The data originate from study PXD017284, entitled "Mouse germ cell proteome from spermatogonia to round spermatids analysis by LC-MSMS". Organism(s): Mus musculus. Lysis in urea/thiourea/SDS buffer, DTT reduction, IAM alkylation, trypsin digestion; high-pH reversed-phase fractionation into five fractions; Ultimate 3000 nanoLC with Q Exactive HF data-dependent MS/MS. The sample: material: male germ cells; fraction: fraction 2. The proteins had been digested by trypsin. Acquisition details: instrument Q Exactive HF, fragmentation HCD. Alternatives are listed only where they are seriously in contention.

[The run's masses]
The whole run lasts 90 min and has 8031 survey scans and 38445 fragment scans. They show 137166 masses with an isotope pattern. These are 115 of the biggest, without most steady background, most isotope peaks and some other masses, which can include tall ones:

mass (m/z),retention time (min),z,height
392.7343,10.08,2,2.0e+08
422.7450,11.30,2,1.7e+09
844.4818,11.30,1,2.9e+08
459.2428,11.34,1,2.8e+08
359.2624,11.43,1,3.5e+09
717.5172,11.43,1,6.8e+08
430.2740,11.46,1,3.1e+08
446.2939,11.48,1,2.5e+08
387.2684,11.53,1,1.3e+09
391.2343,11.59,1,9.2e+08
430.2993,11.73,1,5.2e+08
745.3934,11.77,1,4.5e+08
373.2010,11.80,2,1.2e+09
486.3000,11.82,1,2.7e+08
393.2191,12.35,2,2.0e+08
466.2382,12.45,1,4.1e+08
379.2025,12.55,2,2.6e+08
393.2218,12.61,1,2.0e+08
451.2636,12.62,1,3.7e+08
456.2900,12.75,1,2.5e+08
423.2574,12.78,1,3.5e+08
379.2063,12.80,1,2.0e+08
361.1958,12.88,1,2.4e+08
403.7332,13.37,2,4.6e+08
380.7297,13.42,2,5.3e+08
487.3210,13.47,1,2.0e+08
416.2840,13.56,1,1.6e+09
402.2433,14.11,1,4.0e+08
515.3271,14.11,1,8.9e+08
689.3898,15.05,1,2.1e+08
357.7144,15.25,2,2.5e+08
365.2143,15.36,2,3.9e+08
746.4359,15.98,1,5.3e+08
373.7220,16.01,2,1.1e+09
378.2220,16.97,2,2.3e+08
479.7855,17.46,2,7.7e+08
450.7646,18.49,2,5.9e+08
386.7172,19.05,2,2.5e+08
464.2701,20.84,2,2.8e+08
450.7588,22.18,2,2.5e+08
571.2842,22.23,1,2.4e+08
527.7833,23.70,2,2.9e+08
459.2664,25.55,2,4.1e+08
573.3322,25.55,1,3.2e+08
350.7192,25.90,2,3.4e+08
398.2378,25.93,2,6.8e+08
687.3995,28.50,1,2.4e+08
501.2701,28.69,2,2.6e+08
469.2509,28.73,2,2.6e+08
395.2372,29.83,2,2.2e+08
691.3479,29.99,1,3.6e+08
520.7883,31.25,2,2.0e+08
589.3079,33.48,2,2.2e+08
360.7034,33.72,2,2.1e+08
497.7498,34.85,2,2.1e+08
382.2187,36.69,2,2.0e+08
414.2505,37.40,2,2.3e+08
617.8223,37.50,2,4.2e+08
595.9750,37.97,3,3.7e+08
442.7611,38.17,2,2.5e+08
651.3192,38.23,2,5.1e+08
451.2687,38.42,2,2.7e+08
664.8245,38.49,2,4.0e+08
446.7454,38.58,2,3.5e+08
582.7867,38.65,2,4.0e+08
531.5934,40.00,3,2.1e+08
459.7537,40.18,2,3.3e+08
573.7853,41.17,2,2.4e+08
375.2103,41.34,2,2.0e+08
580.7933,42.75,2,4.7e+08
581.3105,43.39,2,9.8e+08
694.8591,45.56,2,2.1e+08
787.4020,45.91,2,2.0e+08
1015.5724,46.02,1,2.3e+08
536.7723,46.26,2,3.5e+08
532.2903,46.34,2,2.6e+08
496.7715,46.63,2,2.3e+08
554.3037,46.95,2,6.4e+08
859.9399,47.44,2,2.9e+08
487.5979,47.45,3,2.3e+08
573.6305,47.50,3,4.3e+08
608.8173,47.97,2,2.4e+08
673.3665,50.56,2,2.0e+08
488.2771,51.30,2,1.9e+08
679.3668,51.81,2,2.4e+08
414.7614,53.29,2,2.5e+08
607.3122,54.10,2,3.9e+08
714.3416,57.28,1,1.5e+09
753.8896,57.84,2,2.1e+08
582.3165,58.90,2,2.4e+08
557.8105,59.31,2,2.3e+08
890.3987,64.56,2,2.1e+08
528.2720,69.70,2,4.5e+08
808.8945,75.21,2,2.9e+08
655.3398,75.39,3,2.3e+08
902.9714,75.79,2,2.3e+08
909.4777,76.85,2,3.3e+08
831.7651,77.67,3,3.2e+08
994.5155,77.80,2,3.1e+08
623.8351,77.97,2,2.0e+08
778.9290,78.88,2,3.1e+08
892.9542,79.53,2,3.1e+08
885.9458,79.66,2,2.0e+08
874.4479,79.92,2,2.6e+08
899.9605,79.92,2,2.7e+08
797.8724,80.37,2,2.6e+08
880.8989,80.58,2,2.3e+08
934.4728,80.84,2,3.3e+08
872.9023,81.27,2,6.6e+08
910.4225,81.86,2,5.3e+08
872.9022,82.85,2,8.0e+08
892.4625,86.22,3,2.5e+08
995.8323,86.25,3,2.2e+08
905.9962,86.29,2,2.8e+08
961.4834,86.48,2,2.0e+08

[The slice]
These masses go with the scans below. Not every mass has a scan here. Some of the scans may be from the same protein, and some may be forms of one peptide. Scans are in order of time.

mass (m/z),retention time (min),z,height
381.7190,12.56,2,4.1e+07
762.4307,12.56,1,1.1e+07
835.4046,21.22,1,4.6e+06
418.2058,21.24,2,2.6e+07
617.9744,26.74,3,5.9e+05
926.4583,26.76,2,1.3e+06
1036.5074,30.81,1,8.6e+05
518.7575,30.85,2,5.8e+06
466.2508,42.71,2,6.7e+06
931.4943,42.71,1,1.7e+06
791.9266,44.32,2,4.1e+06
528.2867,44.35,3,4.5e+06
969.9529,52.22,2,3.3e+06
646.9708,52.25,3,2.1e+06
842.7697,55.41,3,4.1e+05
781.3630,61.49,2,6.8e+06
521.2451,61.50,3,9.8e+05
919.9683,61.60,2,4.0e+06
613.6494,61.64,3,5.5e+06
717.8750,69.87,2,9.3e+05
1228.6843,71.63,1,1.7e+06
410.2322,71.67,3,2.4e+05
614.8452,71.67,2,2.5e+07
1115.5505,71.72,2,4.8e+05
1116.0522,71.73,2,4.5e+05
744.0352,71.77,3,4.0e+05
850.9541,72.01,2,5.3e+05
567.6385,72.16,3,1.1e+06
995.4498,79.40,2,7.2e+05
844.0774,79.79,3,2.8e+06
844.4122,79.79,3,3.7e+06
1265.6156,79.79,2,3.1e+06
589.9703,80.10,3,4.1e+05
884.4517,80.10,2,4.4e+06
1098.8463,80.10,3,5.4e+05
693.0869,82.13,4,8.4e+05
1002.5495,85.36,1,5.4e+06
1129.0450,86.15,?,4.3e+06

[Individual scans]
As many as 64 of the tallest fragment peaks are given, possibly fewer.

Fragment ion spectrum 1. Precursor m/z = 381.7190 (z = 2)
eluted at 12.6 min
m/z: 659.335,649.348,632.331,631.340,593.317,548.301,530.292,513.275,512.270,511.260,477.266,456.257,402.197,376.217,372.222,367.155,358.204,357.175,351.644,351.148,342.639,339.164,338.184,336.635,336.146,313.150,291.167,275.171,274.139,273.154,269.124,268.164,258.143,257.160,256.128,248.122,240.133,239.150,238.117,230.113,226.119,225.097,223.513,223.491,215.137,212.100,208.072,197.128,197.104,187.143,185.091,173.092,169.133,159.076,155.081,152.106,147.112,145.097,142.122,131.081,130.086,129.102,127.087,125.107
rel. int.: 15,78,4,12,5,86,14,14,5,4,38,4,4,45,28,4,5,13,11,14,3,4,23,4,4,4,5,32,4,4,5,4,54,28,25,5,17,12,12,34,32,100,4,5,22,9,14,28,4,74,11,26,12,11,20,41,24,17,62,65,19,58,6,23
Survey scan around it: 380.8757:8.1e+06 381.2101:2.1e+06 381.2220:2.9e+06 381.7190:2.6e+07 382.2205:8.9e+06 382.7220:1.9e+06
Interpretation: LTATTQK (near certain)
From: Nucleoprotein TPR (Tpr, F6ZDS4)
Marked peaks:
y1 147.112
y2 275.171
y3 376.217
y4 477.266
y5 548.301
y6 649.348
b2 215.137
y1-H2O 129.102
y1-NH3 130.086
y2-H2O 257.160
y2-NH3 258.143
y3-H2O 358.204
y5-H2O 530.292
y6-H2O 631.340
b2-H2O 197.128
b3-H2O 268.164
a2 187.143
int TAT-H2O 256.128
int TAT 274.139
int ATTQ 402.197

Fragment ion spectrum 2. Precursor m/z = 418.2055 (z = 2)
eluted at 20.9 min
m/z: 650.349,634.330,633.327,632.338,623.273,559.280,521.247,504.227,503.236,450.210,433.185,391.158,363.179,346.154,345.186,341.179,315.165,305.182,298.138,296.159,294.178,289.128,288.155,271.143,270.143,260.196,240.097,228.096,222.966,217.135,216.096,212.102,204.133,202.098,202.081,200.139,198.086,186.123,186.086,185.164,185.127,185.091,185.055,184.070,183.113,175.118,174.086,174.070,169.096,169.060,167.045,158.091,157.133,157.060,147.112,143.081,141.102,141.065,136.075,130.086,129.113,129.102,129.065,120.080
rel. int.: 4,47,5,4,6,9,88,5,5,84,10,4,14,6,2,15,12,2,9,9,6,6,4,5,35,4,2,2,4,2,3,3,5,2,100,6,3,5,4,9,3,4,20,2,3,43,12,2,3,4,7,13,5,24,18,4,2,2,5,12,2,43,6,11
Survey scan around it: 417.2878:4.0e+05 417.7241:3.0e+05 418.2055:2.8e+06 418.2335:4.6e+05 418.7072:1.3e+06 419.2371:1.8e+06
Interpretation: SNLASGMR (near certain)
From: Gametocyte-specific factor 1 (Gtsf1, Q9DAN6)
Marked peaks:
y1 175.118
y3 363.179
y4 450.210
y5 521.247
y6 634.330
b2 202.081
b3 315.165
y1-NH3 158.091
y2-NH3 289.128
y3-NH3 346.154
y4-NH3 433.185
y5-H2O 503.236
b2-H2O 184.070
b2-NH3 185.055
b3-NH3 298.138
a2 174.086
int LA-CO 157.133
int LA 185.127
int ASG-H2O 198.086
int ASG 216.096
immonium R 129.113

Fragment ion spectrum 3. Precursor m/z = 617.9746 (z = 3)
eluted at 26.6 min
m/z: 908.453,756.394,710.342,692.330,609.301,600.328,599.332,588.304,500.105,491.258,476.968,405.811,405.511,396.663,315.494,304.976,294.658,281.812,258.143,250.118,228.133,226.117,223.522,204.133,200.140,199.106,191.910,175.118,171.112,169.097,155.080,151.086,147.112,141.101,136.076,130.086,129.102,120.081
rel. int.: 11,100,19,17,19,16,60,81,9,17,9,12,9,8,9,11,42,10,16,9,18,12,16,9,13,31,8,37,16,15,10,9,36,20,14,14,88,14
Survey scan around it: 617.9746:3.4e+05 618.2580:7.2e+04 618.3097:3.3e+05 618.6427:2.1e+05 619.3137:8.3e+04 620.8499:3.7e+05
Interpretation: TPAGGPQTPTSTPAPGSATR (very likely)
From: Splicing factor ESS-2 homolog (Ess2, O70279)
Marked peaks:
y1 175.118
y5 491.258
y6 588.304
y6++ 294.658
y8 756.394
b2 199.106
b7 609.301
b8 710.342
b10 908.453
b8-H2O 692.330
a2 171.112
int PA-CO 141.101
int GP 155.080
int PA 169.097
int PQ 226.117

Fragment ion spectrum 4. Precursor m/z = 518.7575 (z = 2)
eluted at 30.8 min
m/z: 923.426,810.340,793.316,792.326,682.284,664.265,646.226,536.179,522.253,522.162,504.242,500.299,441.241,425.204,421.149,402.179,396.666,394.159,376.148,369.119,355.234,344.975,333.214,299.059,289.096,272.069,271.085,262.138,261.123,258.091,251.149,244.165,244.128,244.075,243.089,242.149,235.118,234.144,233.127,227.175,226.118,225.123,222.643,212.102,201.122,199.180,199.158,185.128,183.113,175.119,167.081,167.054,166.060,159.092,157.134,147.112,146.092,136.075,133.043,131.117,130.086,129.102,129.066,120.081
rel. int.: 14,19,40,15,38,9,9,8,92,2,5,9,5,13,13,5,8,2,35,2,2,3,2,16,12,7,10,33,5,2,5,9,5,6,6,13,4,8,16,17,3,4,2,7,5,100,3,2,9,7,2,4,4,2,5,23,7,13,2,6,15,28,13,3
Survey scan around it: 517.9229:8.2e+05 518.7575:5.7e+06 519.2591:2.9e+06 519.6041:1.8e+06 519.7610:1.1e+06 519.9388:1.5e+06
Interpretation: LLQC(+57.02)PYDK (near certain)
From: Gametocyte-specific factor 1 (Gtsf1, Q9DAN6)
Marked peaks:
y1 147.112
y2 262.138
y3 425.204
y4 522.253
y5 682.284
y6 810.340
y7 923.426
b2 227.175
b3 355.234
y1-H2O 129.102
y1-NH3 130.086
y2-H2O 244.128
y4-H2O 504.242
y6-H2O 792.326
y6-NH3 793.316
y6-H2O++ 396.666
a2 199.180
int PY-CO 233.127
int LQ 242.149
int C(+57.02)P 258.091
int PY 261.123
int QC(+57.02) 289.096
int PYD 376.148
int LQC(+57.02) 402.179
int C(+57.02)PY 421.149
int C(+57.02)PYD 536.179
immonium C(cam) 133.043
immonium Y 136.075

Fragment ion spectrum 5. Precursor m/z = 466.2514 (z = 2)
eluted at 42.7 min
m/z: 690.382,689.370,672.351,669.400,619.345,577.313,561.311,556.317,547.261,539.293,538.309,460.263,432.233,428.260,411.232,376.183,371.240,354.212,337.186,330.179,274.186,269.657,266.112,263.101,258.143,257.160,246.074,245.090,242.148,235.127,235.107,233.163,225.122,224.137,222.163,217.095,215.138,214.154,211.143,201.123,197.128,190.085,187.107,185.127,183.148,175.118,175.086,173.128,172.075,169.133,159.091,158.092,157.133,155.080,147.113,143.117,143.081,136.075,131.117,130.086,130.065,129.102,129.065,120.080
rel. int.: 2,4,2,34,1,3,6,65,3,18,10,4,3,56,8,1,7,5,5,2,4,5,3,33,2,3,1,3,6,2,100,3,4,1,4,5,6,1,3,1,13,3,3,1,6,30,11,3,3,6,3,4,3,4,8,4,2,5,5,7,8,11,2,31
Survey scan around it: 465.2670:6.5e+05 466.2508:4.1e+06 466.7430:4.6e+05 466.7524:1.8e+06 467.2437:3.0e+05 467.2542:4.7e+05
Interpretation: DFIQGPVR (near certain)
From: tRNA (guanine(37)-N(1))-methyltransferase (Trmt5, Q9D0C4)
Marked peaks:
y1 175.118
y2 274.186
y3 371.240
y4 428.260
y5 556.317
y6 669.400
b2 263.101
b3 376.183
y1-NH3 158.092
y2-NH3 257.160
y3-NH3 354.212
y4-NH3 411.232
y5-NH3 539.293
b2-H2O 245.090
a2 235.107
int GP 155.080
int PV-CO 169.133
int PV 197.128
int IQ-CO 214.154
int IQ 242.148
immonium F 120.080

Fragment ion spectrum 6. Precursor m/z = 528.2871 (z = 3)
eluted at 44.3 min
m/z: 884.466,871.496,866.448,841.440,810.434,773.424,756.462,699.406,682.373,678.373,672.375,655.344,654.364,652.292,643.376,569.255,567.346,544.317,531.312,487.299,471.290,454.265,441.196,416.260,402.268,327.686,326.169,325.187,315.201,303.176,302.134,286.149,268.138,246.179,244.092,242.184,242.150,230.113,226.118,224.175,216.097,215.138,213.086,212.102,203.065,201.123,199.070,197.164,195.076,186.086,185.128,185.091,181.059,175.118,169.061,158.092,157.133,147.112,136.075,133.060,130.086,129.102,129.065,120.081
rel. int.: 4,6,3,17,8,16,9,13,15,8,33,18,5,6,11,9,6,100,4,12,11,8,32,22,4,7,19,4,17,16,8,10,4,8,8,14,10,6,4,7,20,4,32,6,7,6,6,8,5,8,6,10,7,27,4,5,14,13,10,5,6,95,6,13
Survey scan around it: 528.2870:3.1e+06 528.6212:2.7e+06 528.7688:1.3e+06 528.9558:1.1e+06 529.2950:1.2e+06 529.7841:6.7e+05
Interpretation: KLPDLDQTQGALQR (near certain)
From: WD repeat-containing protein 74 (Wdr74, Q8VCG3)
Marked peaks:
y1 175.118
y2 303.176
y3 416.260
y4 487.299
y5 544.317
y6 672.375
y7 773.424
b2 242.184
b4 454.265
b5 567.346
b6 682.373
b7 810.434
y1-NH3 158.092
y2-NH3 286.149
y6-NH3 655.344
b2-H2O 224.175
int GAL 242.150
int LPD 326.169
int PDLD 441.196
int PDLDQ 569.255

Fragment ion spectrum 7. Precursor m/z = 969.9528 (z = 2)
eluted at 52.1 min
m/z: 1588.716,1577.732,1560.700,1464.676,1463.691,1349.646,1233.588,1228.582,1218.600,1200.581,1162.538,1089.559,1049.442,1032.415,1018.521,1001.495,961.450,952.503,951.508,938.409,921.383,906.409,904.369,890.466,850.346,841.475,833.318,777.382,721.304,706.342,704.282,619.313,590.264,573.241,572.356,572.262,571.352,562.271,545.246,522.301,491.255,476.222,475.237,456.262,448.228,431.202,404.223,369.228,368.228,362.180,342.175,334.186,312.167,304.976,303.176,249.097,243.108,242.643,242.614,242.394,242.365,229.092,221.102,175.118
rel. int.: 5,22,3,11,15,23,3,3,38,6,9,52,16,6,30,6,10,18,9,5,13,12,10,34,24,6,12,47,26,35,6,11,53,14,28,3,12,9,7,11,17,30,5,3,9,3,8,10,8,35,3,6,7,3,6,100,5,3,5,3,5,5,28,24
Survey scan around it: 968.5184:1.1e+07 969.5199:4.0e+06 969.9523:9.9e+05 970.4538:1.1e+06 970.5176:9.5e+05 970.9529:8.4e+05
Interpretation: (-17.03)-QHLNNMEAQLASQSTQR (near certain)
From: Nucleoprotein TPR (Tpr, F6ZDS4)
Marked peaks:
y1 175.118
y2 303.176
y3 404.223
y4 491.255
y5 619.313
y6 706.342
y7 777.382
y8 890.466
y9 1018.521
y10 1089.559
y11 1218.600
y12 1349.646
y13 1463.691
y14 1577.732
b2 249.097
b3 362.180
b4 476.222
b5 590.264
b6 721.304
b7 850.346
b8 921.383
b9 1049.442
y9-NH3 1001.495
y11-H2O 1200.581
y14-NH3 1560.700
b5-H2O 572.262
b5-NH3 573.241
b6-NH3 704.282
b7-NH3 833.318
b9-NH3 1032.415
a2 221.102
a3 334.186
a4 448.228
a5 562.271
precursor-NH3++ 961.450
int NN 229.092
int LNN 342.175

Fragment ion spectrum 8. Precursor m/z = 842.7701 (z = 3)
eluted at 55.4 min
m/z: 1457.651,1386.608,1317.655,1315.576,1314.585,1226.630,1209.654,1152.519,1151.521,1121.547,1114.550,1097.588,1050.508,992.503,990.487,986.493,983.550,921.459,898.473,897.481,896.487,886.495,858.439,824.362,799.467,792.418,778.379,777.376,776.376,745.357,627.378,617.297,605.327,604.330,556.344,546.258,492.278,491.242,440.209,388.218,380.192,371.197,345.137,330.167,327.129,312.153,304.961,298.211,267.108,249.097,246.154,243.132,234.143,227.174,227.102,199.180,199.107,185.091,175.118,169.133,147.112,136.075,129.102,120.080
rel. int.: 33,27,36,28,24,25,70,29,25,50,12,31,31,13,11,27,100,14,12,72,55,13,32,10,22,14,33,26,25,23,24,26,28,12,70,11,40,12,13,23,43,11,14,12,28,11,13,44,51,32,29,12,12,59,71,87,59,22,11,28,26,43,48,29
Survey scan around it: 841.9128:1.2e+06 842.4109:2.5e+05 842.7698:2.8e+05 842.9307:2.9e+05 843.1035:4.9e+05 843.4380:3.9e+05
Interpretation: KTVSFSAAEEAPVPEPSTAAPLQAK (very likely)
From: Histone-lysine N-methyltransferase SETD1A (Setd1a, E9PYH6)
Marked peaks:
y1 147.112
y5 556.344
y6 627.378
y8 799.467
y9 886.495
y10 983.550
y10++ 492.278
y12 1209.654
y12++ 605.327
b8 792.418
b9 921.459
b10 1050.508
b11 1121.547
b13 1317.655
y1-H2O 129.102
immonium F 120.080

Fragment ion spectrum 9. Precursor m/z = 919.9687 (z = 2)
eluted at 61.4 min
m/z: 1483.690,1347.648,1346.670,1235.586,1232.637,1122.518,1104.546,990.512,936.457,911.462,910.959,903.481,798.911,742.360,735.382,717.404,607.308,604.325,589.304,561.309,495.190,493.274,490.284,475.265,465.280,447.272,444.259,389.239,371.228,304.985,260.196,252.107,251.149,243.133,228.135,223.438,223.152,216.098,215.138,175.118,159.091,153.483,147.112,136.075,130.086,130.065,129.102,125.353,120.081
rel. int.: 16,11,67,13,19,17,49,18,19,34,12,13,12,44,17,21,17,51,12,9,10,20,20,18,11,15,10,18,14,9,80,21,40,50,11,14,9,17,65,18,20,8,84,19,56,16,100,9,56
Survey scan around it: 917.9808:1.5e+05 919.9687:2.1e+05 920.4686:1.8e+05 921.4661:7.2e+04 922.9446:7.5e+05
Interpretation: ELLHNQNSWLNTELK (near certain)
From: Nucleoprotein TPR (Tpr, F6ZDS4)
Marked peaks:
y1 147.112
y2 260.196
y3 389.239
y4 490.284
y5 604.325
y6 717.404
y7 903.481
y8 990.512
y9 1104.546
y10 1232.637
y11 1346.670
y12++ 742.360
y13++ 798.911
b2 243.133
b4 493.274
b5 607.308
b6 735.382
b8 936.457
b9 1122.518
b10 1235.586
y1-H2O 129.102
y1-NH3 130.086
y3-H2O 371.228
b4-H2O 475.265
b5-H2O 589.304
a2 215.138
a4 465.280
precursor-H2O++ 910.959
precursor-NH3++ 911.462
int NT 216.098
int LH-CO 223.152
int LN 228.135
int LH 251.149
int HN 252.107
immonium W 159.091

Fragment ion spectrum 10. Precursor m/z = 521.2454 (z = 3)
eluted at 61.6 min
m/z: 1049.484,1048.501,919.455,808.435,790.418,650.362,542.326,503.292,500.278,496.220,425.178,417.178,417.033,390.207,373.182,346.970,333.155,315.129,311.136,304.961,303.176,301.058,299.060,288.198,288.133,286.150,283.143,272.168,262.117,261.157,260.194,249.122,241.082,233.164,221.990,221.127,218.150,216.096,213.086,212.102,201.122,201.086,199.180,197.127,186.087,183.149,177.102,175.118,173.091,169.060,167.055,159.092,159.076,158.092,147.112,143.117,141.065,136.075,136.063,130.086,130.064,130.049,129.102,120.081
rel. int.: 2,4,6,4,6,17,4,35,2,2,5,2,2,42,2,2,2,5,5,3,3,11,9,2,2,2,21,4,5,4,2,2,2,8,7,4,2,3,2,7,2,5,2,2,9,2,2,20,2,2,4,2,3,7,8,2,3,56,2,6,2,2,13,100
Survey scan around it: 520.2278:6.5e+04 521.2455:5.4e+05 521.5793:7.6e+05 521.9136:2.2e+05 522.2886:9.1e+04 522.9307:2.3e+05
Interpretation: YFNAEEGTFLSQR (near certain)
From: WD repeat-containing protein 74 (Wdr74, Q8VCG3)
Marked peaks:
y1 175.118
y2 303.176
y3 390.207
y4 503.292
y5 650.362
y7 808.435
b2 311.136
b3 425.178
b4 496.220
y1-NH3 158.092
y2-NH3 286.150
y3-NH3 373.182
y7-H2O 790.418
y8-H2O 919.455
y9-H2O 1048.501
y9-NH3 1049.484
a2 283.143
int GT-H2O 141.065
int GT 159.076
int AE-CO 173.091
int NA 186.087
int AE 201.086
int LS 201.122
int SQ 216.096
int TF-CO 221.127
int FL-CO 233.164
int TF 249.122
int FL 261.157
int FN 262.117
int NAE 315.129
int FNA 333.155
immonium F 120.081
immonium Y 136.075

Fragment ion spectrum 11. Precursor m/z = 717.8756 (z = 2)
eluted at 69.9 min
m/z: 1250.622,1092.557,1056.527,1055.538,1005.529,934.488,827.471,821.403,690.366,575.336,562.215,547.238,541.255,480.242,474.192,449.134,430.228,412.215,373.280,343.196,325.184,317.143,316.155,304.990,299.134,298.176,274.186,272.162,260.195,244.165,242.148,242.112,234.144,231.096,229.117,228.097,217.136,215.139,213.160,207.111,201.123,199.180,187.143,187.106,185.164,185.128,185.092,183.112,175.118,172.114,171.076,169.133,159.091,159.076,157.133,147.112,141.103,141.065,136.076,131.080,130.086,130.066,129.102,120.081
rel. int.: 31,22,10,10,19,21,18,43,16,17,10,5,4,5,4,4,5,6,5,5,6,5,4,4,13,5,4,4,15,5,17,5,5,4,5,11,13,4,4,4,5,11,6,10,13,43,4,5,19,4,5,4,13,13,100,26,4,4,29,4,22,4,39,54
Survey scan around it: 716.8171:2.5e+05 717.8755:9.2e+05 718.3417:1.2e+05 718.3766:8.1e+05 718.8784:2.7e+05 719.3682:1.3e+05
Interpretation: AIGTSAIMDSDLLK (near certain)
From: Histone-lysine N-methyltransferase SETD1A (Setd1a, E9PYH6)
Marked peaks:
y1 147.112
y2 260.195
y3 373.280
y5 575.336
y6 690.366
y7 821.403
y8 934.488
y9 1005.529
y10 1092.557
y12 1250.622
b2 185.128
b3 242.148
b4 343.196
b5 430.228
y1-H2O 129.102
y1-NH3 130.086
b4-H2O 325.184
b5-H2O 412.215
a2 157.133
int GT-CO 131.080
int GT-H2O 141.065
int GT 159.076
int DL-CO 201.123
int DL 229.117
int IGT 272.162
int GTSA 317.143
int MDSD 449.134

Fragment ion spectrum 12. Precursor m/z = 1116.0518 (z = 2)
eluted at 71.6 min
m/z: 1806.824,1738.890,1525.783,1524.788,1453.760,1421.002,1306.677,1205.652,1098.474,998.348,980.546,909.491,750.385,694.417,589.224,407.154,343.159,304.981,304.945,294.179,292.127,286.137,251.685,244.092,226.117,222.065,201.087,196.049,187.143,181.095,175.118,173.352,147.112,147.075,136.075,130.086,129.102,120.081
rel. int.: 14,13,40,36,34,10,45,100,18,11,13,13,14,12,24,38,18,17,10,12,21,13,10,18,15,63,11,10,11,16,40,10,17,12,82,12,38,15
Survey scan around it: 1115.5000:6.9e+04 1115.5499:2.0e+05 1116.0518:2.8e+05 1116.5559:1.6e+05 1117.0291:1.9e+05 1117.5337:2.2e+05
Interpretation: EAYQDVAFTPQASQTSVIFK via the M+1 peak (near certain)
From: Zinc finger protein basonuclin-1 (Bnc1, O35914)
Marked peaks:
y1 147.112
y2 294.179
y6 694.417
y8 909.491
y9 980.546
y11 1205.652
y12 1306.677
y13 1453.760
y14 1524.788
y16 1738.890
b2 201.087
y1-H2O 129.102
y1-NH3 130.086
b5-H2O 589.224
b17-NH3 1806.824
int PQ 226.117
int QD 244.092
int DVA 286.137
int YQ 292.127
int QDV 343.159
int YQD 407.154
immonium F 120.081
immonium Y 136.075
y14 13C 1525.783

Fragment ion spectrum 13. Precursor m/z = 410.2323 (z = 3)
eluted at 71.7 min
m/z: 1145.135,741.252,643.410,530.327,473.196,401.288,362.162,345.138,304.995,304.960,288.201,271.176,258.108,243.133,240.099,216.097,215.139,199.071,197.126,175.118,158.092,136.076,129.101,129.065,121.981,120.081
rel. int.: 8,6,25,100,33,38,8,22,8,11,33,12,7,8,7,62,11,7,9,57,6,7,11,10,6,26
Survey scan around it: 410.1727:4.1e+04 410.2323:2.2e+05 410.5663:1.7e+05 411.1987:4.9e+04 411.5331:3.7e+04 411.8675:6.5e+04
Interpretation: SQEQILEILR (near certain)
From: Nucleoprotein TPR (Tpr, F6ZDS4)
Marked peaks:
y1 175.118
y2 288.201
y3 401.288
y4 530.327
y5 643.410
b2 216.097
b3 345.138
b4 473.196
y1-NH3 158.092
y2-NH3 271.176
b2-NH3 199.071
int LE-CO 215.139
int LE 243.133
int QE 258.108

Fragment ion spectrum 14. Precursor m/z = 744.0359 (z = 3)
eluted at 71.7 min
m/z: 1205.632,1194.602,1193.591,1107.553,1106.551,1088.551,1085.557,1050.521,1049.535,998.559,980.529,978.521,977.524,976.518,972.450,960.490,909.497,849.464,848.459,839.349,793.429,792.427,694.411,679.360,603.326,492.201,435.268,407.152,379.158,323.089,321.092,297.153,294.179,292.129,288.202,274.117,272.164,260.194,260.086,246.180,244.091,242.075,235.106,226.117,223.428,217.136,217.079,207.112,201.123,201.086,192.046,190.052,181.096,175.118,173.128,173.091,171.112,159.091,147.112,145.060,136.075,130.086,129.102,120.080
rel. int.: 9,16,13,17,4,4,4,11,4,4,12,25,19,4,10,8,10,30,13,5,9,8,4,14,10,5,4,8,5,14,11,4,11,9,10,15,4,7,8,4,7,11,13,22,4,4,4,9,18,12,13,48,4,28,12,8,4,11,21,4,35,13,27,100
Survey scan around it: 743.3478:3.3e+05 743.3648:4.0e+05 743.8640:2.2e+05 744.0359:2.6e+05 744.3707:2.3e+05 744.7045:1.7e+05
Interpretation: EAYQDVAFTPQASQTSVIFK (very likely)
From: Zinc finger protein basonuclin-1 (Bnc1, O35914)
Marked peaks:
y1 147.112
y2 294.179
y6 694.411
y8 909.497
y9 980.529
y11++ 603.326
b2 201.086
b4 492.201
y1-H2O 129.102
y1-NH3 130.086
a2 173.091
int PQA 297.153
int YQD 407.152
immonium F 120.080
immonium Y 136.075

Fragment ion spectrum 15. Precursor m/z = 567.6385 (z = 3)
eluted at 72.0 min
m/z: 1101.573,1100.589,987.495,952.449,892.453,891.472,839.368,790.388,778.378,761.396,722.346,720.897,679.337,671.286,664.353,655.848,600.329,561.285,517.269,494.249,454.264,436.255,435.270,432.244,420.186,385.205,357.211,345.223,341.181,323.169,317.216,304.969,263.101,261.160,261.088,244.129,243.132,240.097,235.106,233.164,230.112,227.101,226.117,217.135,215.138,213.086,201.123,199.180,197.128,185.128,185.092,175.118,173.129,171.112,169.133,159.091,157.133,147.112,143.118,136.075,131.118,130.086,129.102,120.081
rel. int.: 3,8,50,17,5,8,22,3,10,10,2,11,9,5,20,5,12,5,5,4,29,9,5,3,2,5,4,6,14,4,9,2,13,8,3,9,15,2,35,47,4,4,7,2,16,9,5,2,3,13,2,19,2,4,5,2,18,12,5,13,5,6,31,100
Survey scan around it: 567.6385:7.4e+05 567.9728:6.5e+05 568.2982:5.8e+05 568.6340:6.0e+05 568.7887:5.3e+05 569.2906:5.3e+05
Interpretation: LFPDKLPESLEDGLK (near certain)
From: Transcription factor 7 (Tcf7, Q00417)
Marked peaks:
y1 147.112
y3 317.216
y4 432.244
y5 561.285
y7 761.396
y9 987.495
y9++ 494.249
y10 1100.589
y13++ 720.897
b2 261.160
y1-H2O 129.102
y1-NH3 130.086
a2 233.164
int PDK 341.181
int DKL 357.211
int PDKL 454.264
int PESLED 671.286
immonium F 120.081

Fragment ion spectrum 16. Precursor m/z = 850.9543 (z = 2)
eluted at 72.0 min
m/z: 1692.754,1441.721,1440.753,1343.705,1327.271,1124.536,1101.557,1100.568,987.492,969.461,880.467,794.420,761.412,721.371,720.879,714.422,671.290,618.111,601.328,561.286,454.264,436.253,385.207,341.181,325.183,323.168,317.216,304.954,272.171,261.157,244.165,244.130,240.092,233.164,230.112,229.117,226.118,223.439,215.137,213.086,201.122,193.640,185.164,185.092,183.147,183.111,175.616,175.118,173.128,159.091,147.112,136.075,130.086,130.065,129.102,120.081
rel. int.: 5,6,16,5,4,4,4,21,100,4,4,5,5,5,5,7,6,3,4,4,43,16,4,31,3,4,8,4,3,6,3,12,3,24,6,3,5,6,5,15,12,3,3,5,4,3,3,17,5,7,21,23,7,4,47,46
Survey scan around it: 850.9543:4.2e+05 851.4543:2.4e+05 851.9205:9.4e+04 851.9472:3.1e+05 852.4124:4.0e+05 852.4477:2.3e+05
The same neutral mass as scan 15, at another charge and at about the same time. The peaks in common include scan 15's b2, y1, y3, y5, y7, y9 and y10.
Interpretation: LFPDKLPESLEDGLK (near certain)
From: Transcription factor 7 (Tcf7, Q00417)
Marked peaks:
y1 147.112
y3 317.216
y5 561.286
y7 761.412
y9 987.492
y10 1100.568
y12 1343.705
y13 1440.753
y13++ 720.879
y14++ 794.420
b2 261.157
b5 601.328
b6 714.422
b13 1441.721
b13++ 721.371
y1-H2O 129.102
y1-NH3 130.086
a2 233.164
int SL-CO 173.128
int SL-H2O 183.111
int PD-CO 185.092
int SL 201.122
int PD 213.086
int DK 244.130
int PDK 341.181
int PDKL 454.264
int PESLED 671.290
immonium F 120.081

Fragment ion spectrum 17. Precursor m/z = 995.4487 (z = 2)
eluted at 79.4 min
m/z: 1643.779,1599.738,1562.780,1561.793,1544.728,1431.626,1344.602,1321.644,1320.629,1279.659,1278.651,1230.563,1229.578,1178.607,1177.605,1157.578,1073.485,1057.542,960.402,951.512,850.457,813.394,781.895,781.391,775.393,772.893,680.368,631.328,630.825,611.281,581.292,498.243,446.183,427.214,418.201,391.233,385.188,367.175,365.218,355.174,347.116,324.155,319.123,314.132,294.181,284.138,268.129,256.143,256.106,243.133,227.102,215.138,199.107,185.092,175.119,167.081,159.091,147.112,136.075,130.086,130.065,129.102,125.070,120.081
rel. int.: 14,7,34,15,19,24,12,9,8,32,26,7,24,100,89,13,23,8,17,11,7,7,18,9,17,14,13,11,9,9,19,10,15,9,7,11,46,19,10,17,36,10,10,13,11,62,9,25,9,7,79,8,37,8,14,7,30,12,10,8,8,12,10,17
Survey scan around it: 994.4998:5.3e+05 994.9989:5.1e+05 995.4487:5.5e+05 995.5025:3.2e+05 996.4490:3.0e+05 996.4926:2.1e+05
Interpretation: WC(+57.02)VLSDGVLSYYENER (near certain)
From: Arf-GAP with Rho-GAP domain, ANK repeat and PH domain-containing protein 1 (Arap1, Q4LDD4)
Marked peaks:
y1 175.119
y3 418.201
y7 960.402
y8 1073.485
y10 1229.578
y11 1344.602
y12 1431.626
y13 1544.728
y14 1643.779
b2 347.116
b3 446.183
y14-H2O++ 813.394
a2 319.123
immonium Y 136.075
immonium W 159.091
Likely interfering peptide: LSPEPWTPETGLVTDAFK (2+), giving y1 147.112, y2 294.181, y3 365.218, b4 427.214, y5 581.292, y9 951.512, y11 1177.605, y12 1278.651, y14 1561.793

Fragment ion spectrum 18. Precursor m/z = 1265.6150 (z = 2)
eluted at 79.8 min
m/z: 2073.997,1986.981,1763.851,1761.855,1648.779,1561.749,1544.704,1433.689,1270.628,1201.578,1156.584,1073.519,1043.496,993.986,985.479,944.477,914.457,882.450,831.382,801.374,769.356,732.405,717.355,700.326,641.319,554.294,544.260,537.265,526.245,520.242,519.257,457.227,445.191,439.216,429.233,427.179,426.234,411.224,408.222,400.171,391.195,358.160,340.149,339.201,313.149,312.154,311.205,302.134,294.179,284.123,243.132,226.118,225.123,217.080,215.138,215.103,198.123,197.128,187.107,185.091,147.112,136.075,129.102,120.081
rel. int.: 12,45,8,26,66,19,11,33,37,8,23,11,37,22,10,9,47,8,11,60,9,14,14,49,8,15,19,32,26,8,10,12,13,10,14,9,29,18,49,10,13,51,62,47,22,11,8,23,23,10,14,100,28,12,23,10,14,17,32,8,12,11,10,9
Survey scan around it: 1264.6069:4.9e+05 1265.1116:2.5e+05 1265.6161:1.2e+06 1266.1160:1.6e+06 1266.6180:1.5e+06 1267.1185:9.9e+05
Interpretation: ELDVSPQLSQYNLELTYENFK (near certain)
From: tRNA (guanine(37)-N(1))-methyltransferase (Trmt5, Q9D0C4)
Marked peaks:
y1 147.112
y2 294.179
y3 408.222
y4 537.265
y5 700.326
y6 801.374
y7 914.457
y8 1043.496
y9 1156.584
y10 1270.628
y11 1433.689
y12 1561.749
y13 1648.779
y14 1761.855
y16 1986.981
y16++ 993.986
y17 2073.997
b2 243.132
b3 358.160
b4 457.227
b5 544.260
b8 882.450
y1-H2O 129.102
y3-NH3 391.195
y4-H2O 519.257
y4-NH3 520.242
y16-NH3++ 985.479
b2-H2O 225.123
b3-H2O 340.149
b4-H2O 439.216
b5-H2O 526.245
a2 215.138
a4 429.233
int SP 185.091
int VS 187.107
int PQ-CO 198.123
int DV 215.103
int PQ 226.118
int DVS-H2O 284.123
int DVS 302.134
int SPQ 313.149
int PQL 339.201
int SPQL 426.234
int PQLSQ 554.294
int PQLSQY 717.355
immonium F 120.081
immonium Y 136.075

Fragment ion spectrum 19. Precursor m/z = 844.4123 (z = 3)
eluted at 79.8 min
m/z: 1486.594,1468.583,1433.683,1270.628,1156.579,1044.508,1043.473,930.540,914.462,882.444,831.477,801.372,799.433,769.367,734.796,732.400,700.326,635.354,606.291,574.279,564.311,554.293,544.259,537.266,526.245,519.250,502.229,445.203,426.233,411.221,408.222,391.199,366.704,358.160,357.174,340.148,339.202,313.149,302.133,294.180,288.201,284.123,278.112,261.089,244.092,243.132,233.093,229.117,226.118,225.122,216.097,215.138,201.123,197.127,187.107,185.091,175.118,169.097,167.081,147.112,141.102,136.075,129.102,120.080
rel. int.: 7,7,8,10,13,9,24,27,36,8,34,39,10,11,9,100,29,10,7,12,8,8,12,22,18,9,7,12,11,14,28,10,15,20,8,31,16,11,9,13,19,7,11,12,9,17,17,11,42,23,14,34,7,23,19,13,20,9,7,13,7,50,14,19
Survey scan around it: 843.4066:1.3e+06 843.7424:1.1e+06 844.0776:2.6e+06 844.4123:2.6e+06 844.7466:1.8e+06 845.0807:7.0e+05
Interpretation: ELDVSPQLSQYNLELTYENFK via the M+1 peak (near certain)
From: tRNA (guanine(37)-N(1))-methyltransferase (Trmt5, Q9D0C4)
Marked peaks:
y1 147.112
y2 294.180
y3 408.222
y4 537.266
y5 700.326
y6 801.372
y7 914.462
y9 1156.579
y10 1270.628
y11 1433.683
b2 243.132
b3 358.160
b5 544.259
b7 769.367
b8 882.444
y1-H2O 129.102
y3-NH3 391.199
y4-H2O 519.250
b2-H2O 225.122
b3-H2O 340.148
b5-H2O 526.245
a2 215.138
int SP-H2O 167.081
int VS-H2O 169.097
int SP 185.091
int VS 187.107
int LS 201.123
int SQ 216.097
int PQ 226.118
int LD 229.117
int EN 244.092
int YN 278.112
int DVS-H2O 284.123
int DVS 302.133
int SPQ 313.149
int PQL 339.202
int NLE 357.174
int SPQL 426.233
int PQLSQ 554.293
immonium F 120.080
immonium Y 136.075

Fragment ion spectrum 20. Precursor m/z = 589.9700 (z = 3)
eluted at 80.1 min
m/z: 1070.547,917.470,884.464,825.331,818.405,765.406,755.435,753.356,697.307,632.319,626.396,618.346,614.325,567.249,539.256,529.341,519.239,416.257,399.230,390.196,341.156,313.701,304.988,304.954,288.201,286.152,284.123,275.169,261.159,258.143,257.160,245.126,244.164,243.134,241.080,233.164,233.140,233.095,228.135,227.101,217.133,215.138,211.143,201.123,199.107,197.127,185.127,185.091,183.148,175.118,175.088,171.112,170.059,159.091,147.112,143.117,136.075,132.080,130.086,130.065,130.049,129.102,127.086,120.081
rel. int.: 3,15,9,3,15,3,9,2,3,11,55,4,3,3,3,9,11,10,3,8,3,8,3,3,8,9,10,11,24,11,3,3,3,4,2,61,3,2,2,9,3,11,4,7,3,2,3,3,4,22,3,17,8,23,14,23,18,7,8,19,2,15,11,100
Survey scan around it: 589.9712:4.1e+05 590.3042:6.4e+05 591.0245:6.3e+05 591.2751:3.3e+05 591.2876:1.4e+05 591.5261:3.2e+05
Interpretation: AVFPEGPWEEPLQLR (near certain)
From: Arf-GAP with Rho-GAP domain, ANK repeat and PH domain-containing protein 1 (Arap1, Q4LDD4)
Marked peaks:
y1 175.118
y2 288.201
y3 416.257
y4 529.341
y5 626.396
y5++ 313.701
y6 755.435
y7 884.464
y8 1070.547
b2 171.112
y3-NH3 399.230
a2 143.117
int PL-CO 183.148
int PE-CO 199.107
int PL 211.143
int FP-CO 217.133
int PE 227.101
int FP 245.126
int PEG 284.123
int GPW 341.156
int PEGPW 567.249
immonium F 120.081
immonium W 159.091

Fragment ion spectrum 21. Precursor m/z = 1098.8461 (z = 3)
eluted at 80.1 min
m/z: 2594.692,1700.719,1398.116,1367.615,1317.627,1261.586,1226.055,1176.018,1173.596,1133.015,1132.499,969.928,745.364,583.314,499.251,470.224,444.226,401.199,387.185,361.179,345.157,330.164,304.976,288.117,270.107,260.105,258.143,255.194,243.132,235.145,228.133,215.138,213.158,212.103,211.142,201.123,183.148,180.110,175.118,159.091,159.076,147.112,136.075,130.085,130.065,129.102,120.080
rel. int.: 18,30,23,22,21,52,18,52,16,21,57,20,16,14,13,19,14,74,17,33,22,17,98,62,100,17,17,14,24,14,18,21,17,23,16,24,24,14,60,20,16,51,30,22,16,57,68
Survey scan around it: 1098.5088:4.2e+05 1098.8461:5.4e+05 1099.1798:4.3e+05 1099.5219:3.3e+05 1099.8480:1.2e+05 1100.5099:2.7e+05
Interpretation: ASEIVC(+57.02)LAVSPLDTHGFEHTFEVYTEGER via the M+1 peak (very likely)
From: Arf-GAP with Rho-GAP domain, ANK repeat and PH domain-containing protein 1 (Arap1, Q4LDD4)
Marked peaks:
y1 175.118
y3 361.179
y11 1367.615
y14 1700.719
y16++ 969.928
y19++ 1132.499
y20++ 1176.018
y23++ 1317.627
b2 159.076
b3 288.117
b4 401.199
b3-H2O 270.107
b23-H2O++ 1261.586
int PL-CO 183.148
int PL 211.142
int IV 213.158
int EI-CO 215.138
int EI 243.132
int AVS 258.143
int VC(+57.02) 260.105
int SEI 330.164
int C(+57.02)LA 345.157
int VC(+57.02)LA 444.226
immonium F 120.080
immonium Y 136.075

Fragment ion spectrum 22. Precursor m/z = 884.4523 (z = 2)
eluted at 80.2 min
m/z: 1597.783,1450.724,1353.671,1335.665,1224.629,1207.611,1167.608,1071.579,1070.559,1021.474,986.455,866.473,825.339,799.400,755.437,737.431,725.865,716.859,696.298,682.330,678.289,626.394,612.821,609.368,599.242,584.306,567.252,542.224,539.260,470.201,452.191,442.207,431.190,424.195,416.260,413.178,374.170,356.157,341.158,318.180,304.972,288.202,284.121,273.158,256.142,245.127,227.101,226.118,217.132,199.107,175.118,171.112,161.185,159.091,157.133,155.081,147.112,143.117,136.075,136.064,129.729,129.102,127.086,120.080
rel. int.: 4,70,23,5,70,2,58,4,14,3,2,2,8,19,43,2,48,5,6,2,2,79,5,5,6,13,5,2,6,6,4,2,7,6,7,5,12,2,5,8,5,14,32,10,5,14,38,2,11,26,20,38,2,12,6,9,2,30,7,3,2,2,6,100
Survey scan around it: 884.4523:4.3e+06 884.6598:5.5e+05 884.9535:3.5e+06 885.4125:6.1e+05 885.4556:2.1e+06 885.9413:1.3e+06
Same neutral mass as scan 20, at another charge and at about the same time. Recurring here: scan 20's b2, y1, y2, y3, y5, y6 and y8.
Interpretation: AVFPEGPWEEPLQLR (near certain)
From: Arf-GAP with Rho-GAP domain, ANK repeat and PH domain-containing protein 1 (Arap1, Q4LDD4)
Marked peaks:
y1 175.118
y2 288.202
y3 416.260
y5 626.394
y6 755.437
y8 1070.559
y9 1167.608
y9++ 584.306
y10 1224.629
y10++ 612.821
y11 1353.671
y12 1450.724
y12++ 725.865
y13 1597.783
y13++ 799.400
b2 171.112
b3 318.180
y5-NH3 609.368
y6-H2O 737.431
y7-H2O 866.473
y10-NH3 1207.611
y11-H2O 1335.665
y12-H2O++ 716.859
a2 143.117
int GP-CO 127.086
int GP 155.081
int PE-CO 199.107
int FP-CO 217.132
int PE 227.101
int FP 245.127
int PEG 284.121
int GPW 341.158
int FPE-H2O 356.157
int FPE 374.170
int PWE 413.178
int FPEG 431.190
int EGPW 470.201
int PWEE 542.224
int PEGPW 567.252
int PEGPWE 696.298
immonium F 120.080
immonium W 159.091

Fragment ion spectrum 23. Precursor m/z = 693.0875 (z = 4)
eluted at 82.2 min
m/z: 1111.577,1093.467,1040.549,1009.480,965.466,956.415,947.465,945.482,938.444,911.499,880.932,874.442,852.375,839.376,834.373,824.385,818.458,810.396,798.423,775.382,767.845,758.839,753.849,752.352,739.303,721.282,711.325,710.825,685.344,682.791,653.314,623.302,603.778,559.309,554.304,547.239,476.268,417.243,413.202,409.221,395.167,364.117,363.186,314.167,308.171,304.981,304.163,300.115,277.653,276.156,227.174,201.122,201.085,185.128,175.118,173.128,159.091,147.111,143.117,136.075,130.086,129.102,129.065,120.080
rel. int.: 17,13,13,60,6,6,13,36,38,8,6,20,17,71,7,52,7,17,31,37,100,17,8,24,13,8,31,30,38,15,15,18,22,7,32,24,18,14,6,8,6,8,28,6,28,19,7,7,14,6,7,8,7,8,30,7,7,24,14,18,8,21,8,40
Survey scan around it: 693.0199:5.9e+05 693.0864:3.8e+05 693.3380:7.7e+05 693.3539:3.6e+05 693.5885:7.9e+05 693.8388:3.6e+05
Interpretation: IGHTGMETEHIVDNILAVSEM(+15.99)LSEK (near certain)
From: Ribosomal L1 domain-containing protein 1 (Rsl1d1, Q8BVY0)
Marked peaks:
y1 147.111
y2 276.156
y3 363.186
y4 476.268
y5 623.302
y6 752.352
y7 839.376
y8 938.444
y9 1009.480
b3 308.171
b4 409.221
b9 956.415
b10 1093.467
b10++ 547.239
b11++ 603.778
b12++ 653.314
b13++ 710.825
b14++ 767.845
b15++ 824.385
b16++ 880.932
y1-H2O 129.102
y1-NH3 130.086
y5-CH4SO 559.309
y7-CH4SO 775.382
y8-CH4SO 874.442
y9-CH4SO 945.482
b14-H2O++ 758.839
a2 143.117
int LS-CO 173.128
int LA 185.128
int LS 201.122
int IL 227.174
int SEM(+15.99) 364.117
b13++ 13C 711.325

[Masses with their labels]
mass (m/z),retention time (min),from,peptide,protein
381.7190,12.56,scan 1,LTATTQK,Tpr
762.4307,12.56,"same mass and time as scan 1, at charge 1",LTATTQK,Tpr
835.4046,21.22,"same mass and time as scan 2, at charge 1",SNLASGMR,Gtsf1
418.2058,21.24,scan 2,SNLASGMR,Gtsf1
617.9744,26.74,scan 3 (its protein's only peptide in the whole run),TPAGGPQTPTSTPAPGSATR,Ess2 (rests on one peptide)
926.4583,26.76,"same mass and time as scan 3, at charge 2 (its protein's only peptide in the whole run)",TPAGGPQTPTSTPAPGSATR,Ess2 (rests on one peptide)
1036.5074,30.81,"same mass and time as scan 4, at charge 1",LLQC(+57.02)PYDK,Gtsf1
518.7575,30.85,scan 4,LLQC(+57.02)PYDK,Gtsf1
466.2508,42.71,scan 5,DFIQGPVR,Trmt5
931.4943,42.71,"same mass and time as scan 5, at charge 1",DFIQGPVR,Trmt5
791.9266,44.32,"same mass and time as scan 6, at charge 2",KLPDLDQTQGALQR,Wdr74
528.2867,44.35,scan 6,KLPDLDQTQGALQR,Wdr74
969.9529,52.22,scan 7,(-17.03)-QHLNNMEAQLASQSTQR,Tpr
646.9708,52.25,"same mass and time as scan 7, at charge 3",(-17.03)-QHLNNMEAQLASQSTQR,Tpr
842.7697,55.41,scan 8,KTVSFSAAEEAPVPEPSTAAPLQAK,Setd1a
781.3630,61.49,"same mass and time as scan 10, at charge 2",YFNAEEGTFLSQR,Wdr74
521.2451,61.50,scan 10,YFNAEEGTFLSQR,Wdr74
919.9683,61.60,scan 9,ELLHNQNSWLNTELK,Tpr
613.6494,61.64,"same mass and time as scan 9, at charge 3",ELLHNQNSWLNTELK,Tpr
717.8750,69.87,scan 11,AIGTSAIMDSDLLK,Setd1a
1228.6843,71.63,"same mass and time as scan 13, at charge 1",SQEQILEILR,Tpr
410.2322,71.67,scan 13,SQEQILEILR,Tpr
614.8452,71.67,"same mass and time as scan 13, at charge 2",SQEQILEILR,Tpr
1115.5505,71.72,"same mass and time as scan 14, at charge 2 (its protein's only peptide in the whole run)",EAYQDVAFTPQASQTSVIFK,Bnc1 (rests on one peptide)
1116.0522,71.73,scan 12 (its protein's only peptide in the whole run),EAYQDVAFTPQASQTSVIFK via the M+1 peak,Bnc1 (rests on one peptide)
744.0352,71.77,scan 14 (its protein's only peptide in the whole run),EAYQDVAFTPQASQTSVIFK,Bnc1 (rests on one peptide)
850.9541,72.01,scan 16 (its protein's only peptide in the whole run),LFPDKLPESLEDGLK,Tcf7 (rests on one peptide)
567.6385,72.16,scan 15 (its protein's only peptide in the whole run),LFPDKLPESLEDGLK,Tcf7 (rests on one peptide)
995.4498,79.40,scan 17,WC(+57.02)VLSDGVLSYYENER,Arap1
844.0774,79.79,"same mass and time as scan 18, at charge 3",ELDVSPQLSQYNLELTYENFK,Trmt5
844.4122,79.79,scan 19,ELDVSPQLSQYNLELTYENFK via the M+1 peak,Trmt5
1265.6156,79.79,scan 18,ELDVSPQLSQYNLELTYENFK,Trmt5
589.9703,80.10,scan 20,AVFPEGPWEEPLQLR,Arap1
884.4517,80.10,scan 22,AVFPEGPWEEPLQLR,Arap1
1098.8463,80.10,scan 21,ASEIVC(+57.02)LAVSPLDTHGFEHTFEVYTEGER via the M+1 peak,Arap1
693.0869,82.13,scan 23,IGHTGMETEHIVDNILAVSEM(+15.99)LSEK,Rsl1d1
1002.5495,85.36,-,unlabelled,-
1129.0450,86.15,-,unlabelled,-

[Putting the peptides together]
- Scans 1, 7, 9 and 13: 4 peptides of Nucleoprotein TPR (Tpr, F6ZDS4). These scans cover residues 262-276, 823-829, 980-996 and 1266-1275 of its 2431 residues.
- Scans 2 and 4: 2 peptides of Gametocyte-specific factor 1 (Gtsf1, Q9DAN6). These scans cover residues 14-21 and 142-149 of its 167 residues.
- Scans 5, 18 and 19: 2 peptides of tRNA (guanine(37)-N(1))-methyltransferase (Trmt5, Q9D0C4). These scans cover residues 154-174 and 351-358 of its 501 residues.
- Scans 6 and 10: 2 peptides of WD repeat-containing protein 74 (Wdr74, Q8VCG3). These scans cover residues 69-81 and 359-372 of its 384 residues.
- Scans 8 and 11: 2 peptides of Histone-lysine N-methyltransferase SETD1A (Setd1a, E9PYH6). These scans cover residues 1173-1197 and 1555-1568 of its 1716 residues.
- Scans 17, 20, 21 and 22: 3 peptides of Arf-GAP with Rho-GAP domain, ANK repeat and PH domain-containing protein 1 (Arap1, Q4LDD4). These scans cover residues 775-790, 800-828 and 895-909 of its 1452 residues.